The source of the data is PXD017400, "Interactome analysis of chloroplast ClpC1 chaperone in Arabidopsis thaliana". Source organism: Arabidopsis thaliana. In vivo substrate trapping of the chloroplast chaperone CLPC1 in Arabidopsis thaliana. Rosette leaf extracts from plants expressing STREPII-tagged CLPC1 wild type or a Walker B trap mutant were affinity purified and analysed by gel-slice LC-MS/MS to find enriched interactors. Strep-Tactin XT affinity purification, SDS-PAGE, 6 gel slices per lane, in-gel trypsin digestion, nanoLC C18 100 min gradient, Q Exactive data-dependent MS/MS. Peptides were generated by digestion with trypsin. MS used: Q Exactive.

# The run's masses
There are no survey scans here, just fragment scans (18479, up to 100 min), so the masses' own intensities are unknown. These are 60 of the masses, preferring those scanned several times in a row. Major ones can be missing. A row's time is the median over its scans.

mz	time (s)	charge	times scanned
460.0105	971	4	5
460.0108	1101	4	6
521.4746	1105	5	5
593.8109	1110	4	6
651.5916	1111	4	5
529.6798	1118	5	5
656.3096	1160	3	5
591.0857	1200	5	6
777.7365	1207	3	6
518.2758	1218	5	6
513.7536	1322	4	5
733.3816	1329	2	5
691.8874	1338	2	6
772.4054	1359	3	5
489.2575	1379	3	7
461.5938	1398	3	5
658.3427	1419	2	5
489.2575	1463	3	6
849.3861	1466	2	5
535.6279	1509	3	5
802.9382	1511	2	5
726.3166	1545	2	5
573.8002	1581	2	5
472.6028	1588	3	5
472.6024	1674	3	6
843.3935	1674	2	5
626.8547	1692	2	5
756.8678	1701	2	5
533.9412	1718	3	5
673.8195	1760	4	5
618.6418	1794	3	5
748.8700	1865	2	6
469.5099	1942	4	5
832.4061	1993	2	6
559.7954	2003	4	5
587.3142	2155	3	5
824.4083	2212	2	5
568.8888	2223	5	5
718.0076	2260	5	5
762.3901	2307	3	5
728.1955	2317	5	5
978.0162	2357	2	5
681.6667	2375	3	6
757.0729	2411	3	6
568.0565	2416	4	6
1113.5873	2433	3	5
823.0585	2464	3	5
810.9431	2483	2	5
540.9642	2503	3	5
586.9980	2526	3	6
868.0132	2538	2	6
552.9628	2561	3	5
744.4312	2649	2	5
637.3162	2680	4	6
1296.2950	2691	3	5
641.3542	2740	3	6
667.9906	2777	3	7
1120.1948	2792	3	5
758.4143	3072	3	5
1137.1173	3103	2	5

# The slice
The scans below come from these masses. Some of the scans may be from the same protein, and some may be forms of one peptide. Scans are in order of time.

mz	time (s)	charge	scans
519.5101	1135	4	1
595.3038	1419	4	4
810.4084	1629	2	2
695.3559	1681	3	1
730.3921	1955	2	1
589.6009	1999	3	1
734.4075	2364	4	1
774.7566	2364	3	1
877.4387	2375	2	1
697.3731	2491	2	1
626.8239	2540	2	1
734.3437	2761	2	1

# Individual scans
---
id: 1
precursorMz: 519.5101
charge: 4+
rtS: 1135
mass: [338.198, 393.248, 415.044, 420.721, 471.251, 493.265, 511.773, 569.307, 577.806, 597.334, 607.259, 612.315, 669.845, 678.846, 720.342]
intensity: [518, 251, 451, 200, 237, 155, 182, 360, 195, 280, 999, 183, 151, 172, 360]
Interpreted peaks: 607.259 (y5), 720.342 (y6), 597.334 (b5), 420.721 (b7^2), 471.251 (b8^2), 577.806 (b10^2), 511.773 (b9-H2O^2), 612.315 (b11-H2O^2)
Proposed peptide: RVHGFKDTVNSNLSDEEK [90%]
Source protein: Galactokinase (GAL1, Q9SEE5)

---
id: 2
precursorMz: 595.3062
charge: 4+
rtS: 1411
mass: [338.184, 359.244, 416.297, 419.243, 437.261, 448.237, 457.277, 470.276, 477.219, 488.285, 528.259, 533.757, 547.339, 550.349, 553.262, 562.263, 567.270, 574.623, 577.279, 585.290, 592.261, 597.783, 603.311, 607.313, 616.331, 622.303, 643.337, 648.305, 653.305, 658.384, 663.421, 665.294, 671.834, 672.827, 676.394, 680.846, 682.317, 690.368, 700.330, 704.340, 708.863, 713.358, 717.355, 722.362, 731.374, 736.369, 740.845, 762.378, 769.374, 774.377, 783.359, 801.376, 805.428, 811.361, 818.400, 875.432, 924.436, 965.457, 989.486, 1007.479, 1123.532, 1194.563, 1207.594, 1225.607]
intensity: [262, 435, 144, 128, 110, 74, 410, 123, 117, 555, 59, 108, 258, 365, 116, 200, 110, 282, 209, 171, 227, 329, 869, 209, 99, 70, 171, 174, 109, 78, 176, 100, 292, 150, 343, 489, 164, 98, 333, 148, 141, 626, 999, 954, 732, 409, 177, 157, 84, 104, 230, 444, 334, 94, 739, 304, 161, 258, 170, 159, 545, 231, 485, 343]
Interpreted peaks: 359.244 (y3), 488.285 (y4), 603.311 (y5), 717.355 (y6), 818.400 (y7), 700.330 (y12^2), 338.184 (b3), 663.421 (b6), 616.331 (b11^2), 680.846 (b12^2), 731.374 (b13^2), 470.276 (y4-H2O), 801.376 (y7-NH3), 419.243 (b4-H2O), 722.362 (b13-H2O^2)
Proposed peptide: VHTVLISTQHDETVTNDEIAR [99%]
Source protein: S-adenosylmethionine synthase 1 (SAM1, P23686) (or a close relative)

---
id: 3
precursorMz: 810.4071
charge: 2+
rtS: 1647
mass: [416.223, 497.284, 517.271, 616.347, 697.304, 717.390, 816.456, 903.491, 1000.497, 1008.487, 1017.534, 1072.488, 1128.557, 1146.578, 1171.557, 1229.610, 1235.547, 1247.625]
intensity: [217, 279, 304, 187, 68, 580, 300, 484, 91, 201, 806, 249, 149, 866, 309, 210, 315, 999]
Interpreted peaks: 416.223 (y4), 517.271 (y5), 616.347 (y6), 717.390 (y7), 816.456 (y8), 903.491 (y9), 1017.534 (y10), 1146.578 (y11), 1247.625 (y12), 1128.557 (y11-H2O), 1229.610 (y12-H2O)
Proposed peptide: VSWTENSVTVTGPSR [99%]
Source protein: 3-phosphoshikimate 1-carboxyvinyltransferase (C24_LOCUS3885, A0A5S9WKB0)

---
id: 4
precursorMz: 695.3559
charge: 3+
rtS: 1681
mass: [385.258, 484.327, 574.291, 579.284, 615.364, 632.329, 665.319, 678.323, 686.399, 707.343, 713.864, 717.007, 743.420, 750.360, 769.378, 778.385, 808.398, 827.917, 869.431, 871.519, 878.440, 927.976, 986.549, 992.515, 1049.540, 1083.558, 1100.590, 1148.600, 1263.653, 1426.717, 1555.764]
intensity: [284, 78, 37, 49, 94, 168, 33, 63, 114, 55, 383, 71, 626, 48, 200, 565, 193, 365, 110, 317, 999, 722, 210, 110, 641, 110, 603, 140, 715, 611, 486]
Interpreted peaks: 385.258 (y3), 484.327 (y4), 615.364 (y5), 686.399 (y6), 743.420 (y7), 871.519 (y8), 986.549 (y9), 1100.590 (y10), 1263.653 (y11), 632.329 (y11^2), 1426.717 (y12), 713.864 (y12^2), 1555.764 (y13), 778.385 (y13^2), 827.917 (y14^2), 878.440 (y15^2), 927.976 (y16^2), 1083.558 (y10-NH3), 769.378 (y13-H2O^2), 869.431 (y15-H2O^2)
Proposed peptide: TQVTVEYYNDKGAMVPIR [99%]
Source protein: S-adenosylmethionine synthase 1 (SAM1, P23686)

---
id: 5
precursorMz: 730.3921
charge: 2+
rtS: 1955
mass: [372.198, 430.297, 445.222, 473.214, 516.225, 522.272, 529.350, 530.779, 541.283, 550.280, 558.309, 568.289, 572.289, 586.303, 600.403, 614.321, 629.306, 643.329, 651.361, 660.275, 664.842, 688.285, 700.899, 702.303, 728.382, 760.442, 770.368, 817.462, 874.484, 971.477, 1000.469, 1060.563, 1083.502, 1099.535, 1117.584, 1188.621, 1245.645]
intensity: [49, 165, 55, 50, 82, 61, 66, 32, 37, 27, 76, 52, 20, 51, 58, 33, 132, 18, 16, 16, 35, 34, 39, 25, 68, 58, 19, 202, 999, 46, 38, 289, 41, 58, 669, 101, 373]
Interpreted peaks: 430.297 (y4), 600.403 (y6), 760.442 (y7), 817.462 (y8), 874.484 (y9), 1060.563 (y10), 530.779 (y10^2), 1117.584 (y11), 1188.621 (y12), 1245.645 (y13), 586.303 (b6), 643.329 (b7), 522.272 (y10-NH3^2), 664.842 (y14-H2O^2), 568.289 (b6-H2O), 1083.502 (b12-H2O)
Proposed peptide: LTGAGWGGC(cam)AVALVK [99%]
Source protein: Galactokinase (GAL1, Q9SEE5)

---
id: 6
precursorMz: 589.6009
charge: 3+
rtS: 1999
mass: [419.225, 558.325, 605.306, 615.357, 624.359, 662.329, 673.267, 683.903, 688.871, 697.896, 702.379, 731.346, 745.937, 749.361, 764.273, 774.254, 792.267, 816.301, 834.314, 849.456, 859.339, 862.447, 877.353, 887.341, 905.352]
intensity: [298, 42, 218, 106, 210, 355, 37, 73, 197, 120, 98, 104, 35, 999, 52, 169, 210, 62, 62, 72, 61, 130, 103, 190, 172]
Interpreted peaks: -
Proposed peptide: unknown

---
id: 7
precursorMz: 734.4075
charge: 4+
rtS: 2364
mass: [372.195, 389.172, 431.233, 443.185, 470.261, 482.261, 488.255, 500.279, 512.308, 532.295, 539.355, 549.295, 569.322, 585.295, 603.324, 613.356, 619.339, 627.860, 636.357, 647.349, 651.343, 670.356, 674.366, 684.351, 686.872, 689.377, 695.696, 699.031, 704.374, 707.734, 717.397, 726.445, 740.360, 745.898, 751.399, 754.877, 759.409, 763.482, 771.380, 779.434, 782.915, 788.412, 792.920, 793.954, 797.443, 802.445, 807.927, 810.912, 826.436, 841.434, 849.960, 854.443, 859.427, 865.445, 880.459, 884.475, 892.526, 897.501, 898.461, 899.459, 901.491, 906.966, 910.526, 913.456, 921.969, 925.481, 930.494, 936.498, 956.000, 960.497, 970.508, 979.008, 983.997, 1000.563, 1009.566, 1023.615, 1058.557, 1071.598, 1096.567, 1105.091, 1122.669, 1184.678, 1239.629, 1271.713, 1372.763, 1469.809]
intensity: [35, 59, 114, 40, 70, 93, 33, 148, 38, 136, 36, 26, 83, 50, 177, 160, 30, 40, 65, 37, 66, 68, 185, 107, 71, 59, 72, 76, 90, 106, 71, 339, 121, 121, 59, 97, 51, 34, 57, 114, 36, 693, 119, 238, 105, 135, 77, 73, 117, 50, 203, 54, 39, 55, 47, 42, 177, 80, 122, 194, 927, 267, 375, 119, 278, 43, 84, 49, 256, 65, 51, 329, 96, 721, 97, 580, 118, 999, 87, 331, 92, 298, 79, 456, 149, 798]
Interpreted peaks: 431.233 (y3), 532.295 (y4), 603.324 (y5), 674.366 (y6), 788.412 (y7), 901.491 (y8), 1000.563 (y9), 1071.598 (y10), 1184.678 (y11), 1271.713 (y12), 636.357 (y12^2), 1372.763 (y13), 686.872 (y13^2), 1469.809 (y14), 792.920 (y15^2), 849.960 (y16^2), 906.966 (y17^2), 1105.091 (y21^2), 613.356 (b5), 726.445 (b6), 910.526 (b8), 1023.615 (b9), 512.308 (b9^2), 1122.669 (b10), 771.380 (y7-NH3), 884.475 (y8-NH3), 841.434 (y16-NH3^2), 898.461 (y17-NH3^2), 1096.567 (y21-NH3^2), 892.526 (b8-H2O), 470.261 (PTSLA internal)
Proposed peptide: ILEEKLPSIVNNDPTSLAVLNAATHFK [99%]
Source protein: Galactokinase (GAL1, Q9SEE5)

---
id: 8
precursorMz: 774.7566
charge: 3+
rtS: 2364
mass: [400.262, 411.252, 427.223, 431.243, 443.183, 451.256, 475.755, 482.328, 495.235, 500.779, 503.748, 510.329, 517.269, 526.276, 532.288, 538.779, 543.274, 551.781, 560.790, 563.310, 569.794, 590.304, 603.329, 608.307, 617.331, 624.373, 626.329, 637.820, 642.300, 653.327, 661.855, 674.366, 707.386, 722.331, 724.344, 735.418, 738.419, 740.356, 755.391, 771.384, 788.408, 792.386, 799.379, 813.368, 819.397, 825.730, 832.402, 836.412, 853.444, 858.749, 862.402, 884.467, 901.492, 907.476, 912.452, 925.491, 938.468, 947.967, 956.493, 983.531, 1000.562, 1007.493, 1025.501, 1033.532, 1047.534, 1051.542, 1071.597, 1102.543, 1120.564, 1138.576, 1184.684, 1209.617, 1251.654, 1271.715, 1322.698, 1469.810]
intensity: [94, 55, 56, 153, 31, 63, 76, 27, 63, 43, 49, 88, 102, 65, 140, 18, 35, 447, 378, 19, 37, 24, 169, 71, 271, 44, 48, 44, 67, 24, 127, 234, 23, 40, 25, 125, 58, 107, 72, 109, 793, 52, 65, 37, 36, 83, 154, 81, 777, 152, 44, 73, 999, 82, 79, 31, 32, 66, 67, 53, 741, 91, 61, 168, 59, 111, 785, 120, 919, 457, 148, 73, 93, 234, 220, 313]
Interpreted peaks: 431.243 (y3), 532.288 (y4), 603.329 (y5), 674.366 (y6), 788.408 (y7), 901.492 (y8), 451.256 (y8^2), 1000.562 (y9), 500.779 (y9^2), 1071.597 (y10), 1184.684 (y11), 1271.715 (y12), 1469.810 (y14), 735.418 (y14^2), 956.493 (y18^2), 411.252 (b4), 510.329 (b5), 624.373 (b6), 738.419 (b7), 853.444 (b8), 1051.542 (b10), 1138.576 (b11), 1251.654 (b12), 1322.698 (b13), 771.384 (y7-NH3), 884.467 (y8-NH3), 983.531 (y9-NH3), 836.412 (b8-NH3), 1033.532 (b10-H2O), 1120.564 (b11-H2O)
Proposed peptide: PLSIVNNDPTSLAVLNAATHFK [35%]; or LPSIVNNDPTSLAVLNAATHFK [35%]
The peaks leave doubt about the order of one residue pair.

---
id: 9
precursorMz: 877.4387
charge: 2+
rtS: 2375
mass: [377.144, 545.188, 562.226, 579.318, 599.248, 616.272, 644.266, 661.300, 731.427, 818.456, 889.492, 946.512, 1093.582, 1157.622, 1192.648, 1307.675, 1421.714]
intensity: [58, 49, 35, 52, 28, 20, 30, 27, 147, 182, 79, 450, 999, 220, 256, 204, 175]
Interpreted peaks: 731.427 (y6), 818.456 (y7), 889.492 (y8), 946.512 (y9), 1093.582 (y10), 1192.648 (y11), 1307.675 (y12), 1421.714 (y13), 562.226 (b5), 661.300 (b6), 644.266 (b6-NH3), 377.144 (FND internal)
Proposed peptide: ANFNDVFGASPQLFAR [99%]
Source protein: Galactokinase (GAL1, Q9SEE5)

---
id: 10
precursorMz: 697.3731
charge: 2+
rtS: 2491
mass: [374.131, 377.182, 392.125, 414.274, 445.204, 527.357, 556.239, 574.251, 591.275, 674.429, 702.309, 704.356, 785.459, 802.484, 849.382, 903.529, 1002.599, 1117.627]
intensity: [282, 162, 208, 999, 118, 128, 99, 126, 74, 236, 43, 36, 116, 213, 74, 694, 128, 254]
Interpreted peaks: 414.274 (y4), 527.357 (y5), 674.429 (y6), 802.484 (y7), 903.529 (y8), 1002.599 (y9), 1117.627 (y10), 785.459 (y7-NH3), 374.131 (b3-H2O), 574.251 (b5-H2O), 702.309 (b6-H2O), 849.382 (b7-H2O), 377.182 (TQF internal)
Proposed peptide: EFDVTQFIPAVK [99%]
Source protein: Galactokinase (GAL1, Q9SEE5)

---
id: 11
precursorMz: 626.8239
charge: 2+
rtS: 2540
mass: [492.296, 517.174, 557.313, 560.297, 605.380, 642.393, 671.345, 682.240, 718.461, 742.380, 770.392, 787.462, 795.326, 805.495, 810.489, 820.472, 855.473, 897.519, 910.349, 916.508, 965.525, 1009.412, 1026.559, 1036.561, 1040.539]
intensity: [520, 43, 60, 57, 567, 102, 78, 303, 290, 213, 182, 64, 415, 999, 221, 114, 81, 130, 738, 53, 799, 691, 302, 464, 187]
Interpreted peaks: 492.296 (y4), 605.380 (y5), 718.461 (y6), 805.495 (y7), 965.525 (y8), 1036.561 (y9), 517.174 (b5-H2O)
Proposed peptide: DTAC(cam)SILGLFR [99%]
Source protein: MEE50 (At4g00231, A0A178V4E4)

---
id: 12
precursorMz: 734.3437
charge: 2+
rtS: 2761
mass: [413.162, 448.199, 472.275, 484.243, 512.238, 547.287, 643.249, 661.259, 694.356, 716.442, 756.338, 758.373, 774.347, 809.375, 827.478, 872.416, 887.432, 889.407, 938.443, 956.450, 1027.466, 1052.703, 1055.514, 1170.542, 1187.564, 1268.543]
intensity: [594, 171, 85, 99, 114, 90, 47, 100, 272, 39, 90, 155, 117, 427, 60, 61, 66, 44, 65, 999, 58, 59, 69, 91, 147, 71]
Interpreted peaks: 547.287 (y5), 694.356 (y6), 809.375 (y7), 956.450 (y8), 1055.514 (y9), 1170.542 (y10), 413.162 (b4), 512.238 (b5), 938.443 (y8-H2O), 484.243 (a5)
Proposed peptide: (pyro)-QSVDVFDFVSGER [99%]
Source protein: MEE50 (At4g00231, A0A178V4E4)

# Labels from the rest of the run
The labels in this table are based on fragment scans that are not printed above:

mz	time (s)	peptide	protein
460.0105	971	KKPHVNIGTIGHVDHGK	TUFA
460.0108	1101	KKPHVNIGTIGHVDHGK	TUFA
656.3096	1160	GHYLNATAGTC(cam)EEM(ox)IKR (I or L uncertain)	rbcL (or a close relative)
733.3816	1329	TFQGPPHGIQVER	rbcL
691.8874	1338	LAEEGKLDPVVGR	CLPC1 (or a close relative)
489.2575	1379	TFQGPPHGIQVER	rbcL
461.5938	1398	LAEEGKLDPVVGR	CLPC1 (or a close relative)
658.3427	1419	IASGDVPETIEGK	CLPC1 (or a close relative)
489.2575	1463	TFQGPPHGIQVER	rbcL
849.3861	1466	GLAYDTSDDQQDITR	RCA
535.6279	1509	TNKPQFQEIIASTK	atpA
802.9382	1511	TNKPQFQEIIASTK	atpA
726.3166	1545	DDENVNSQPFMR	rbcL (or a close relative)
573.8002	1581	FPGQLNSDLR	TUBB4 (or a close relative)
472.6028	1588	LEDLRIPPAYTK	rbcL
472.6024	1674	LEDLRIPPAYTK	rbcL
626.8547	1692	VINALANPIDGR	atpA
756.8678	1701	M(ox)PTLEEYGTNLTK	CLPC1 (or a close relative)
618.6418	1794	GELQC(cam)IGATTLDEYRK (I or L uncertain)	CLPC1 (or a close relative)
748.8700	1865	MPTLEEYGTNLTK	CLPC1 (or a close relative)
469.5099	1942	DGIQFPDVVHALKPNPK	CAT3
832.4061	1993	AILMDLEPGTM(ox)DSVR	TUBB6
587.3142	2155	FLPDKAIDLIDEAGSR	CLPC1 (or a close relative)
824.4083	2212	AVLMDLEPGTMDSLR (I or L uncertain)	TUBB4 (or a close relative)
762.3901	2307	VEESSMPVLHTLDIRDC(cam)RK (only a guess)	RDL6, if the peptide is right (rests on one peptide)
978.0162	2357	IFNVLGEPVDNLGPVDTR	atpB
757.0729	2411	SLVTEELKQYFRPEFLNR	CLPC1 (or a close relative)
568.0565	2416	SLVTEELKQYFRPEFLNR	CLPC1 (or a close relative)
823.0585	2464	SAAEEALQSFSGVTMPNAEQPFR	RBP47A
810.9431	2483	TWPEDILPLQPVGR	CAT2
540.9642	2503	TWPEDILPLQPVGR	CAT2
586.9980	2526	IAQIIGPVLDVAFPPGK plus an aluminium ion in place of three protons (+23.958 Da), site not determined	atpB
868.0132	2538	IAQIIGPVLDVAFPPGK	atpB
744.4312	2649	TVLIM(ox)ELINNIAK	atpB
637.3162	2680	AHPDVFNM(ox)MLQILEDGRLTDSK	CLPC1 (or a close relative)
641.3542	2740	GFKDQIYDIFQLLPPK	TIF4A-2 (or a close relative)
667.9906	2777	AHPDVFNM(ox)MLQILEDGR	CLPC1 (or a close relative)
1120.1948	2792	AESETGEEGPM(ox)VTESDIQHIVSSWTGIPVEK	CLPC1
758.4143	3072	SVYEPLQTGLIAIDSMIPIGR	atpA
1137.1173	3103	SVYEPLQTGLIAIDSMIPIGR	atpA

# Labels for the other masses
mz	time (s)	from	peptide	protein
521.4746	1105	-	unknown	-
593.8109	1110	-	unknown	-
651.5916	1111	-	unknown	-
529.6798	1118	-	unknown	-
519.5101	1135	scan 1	RVHGFKDTVNSNLSDEEK	GAL1
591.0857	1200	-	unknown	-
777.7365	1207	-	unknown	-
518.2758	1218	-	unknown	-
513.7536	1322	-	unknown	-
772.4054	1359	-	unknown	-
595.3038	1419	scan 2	VHTVLISTQHDETVTNDEIAR	SAM1 (or a close relative)
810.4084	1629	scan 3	VSWTENSVTVTGPSR	3-phosphoshikimate 1-carboxyvinyltransferase (A0A5S9WKB0)
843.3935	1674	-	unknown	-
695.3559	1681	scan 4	TQVTVEYYNDKGAMVPIR	SAM1
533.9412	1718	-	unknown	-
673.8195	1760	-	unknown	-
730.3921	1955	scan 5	LTGAGWGGC(cam)AVALVK	GAL1
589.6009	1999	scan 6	unknown	-
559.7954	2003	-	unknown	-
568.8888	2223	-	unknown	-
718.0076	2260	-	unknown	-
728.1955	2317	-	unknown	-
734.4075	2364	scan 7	ILEEKLPSIVNNDPTSLAVLNAATHFK	GAL1
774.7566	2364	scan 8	PLSIVNNDPTSLAVLNAATHFK (only a guess)	-
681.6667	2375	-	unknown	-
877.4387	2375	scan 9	ANFNDVFGASPQLFAR	GAL1
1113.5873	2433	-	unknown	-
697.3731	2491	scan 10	EFDVTQFIPAVK	GAL1
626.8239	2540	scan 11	DTAC(cam)SILGLFR	MEE50 (A0A178V4E4)
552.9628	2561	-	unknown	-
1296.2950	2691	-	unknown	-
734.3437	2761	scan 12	(pyro)-QSVDVFDFVSGER	MEE50 (A0A178V4E4)

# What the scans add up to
- Scans 1, 5, 7, 9 and 10: 5 peptides of Galactokinase (GAL1, Q9SEE5). These scans cover residues 37-52, 334-360, 374-391 and 434-460 of its 496 residues.
- Scans 2 and 4: 2 peptides of S-adenosylmethionine synthase 1 (SAM1, P23686). These scans cover residues 170-208 of its 393 residues. 1 of the peptides could also come from a close relative.
- Scans 11 and 12: 2 peptides of MEE50 (At4g00231, A0A178V4E4). These scans cover residues 259-282 of its 475 residues.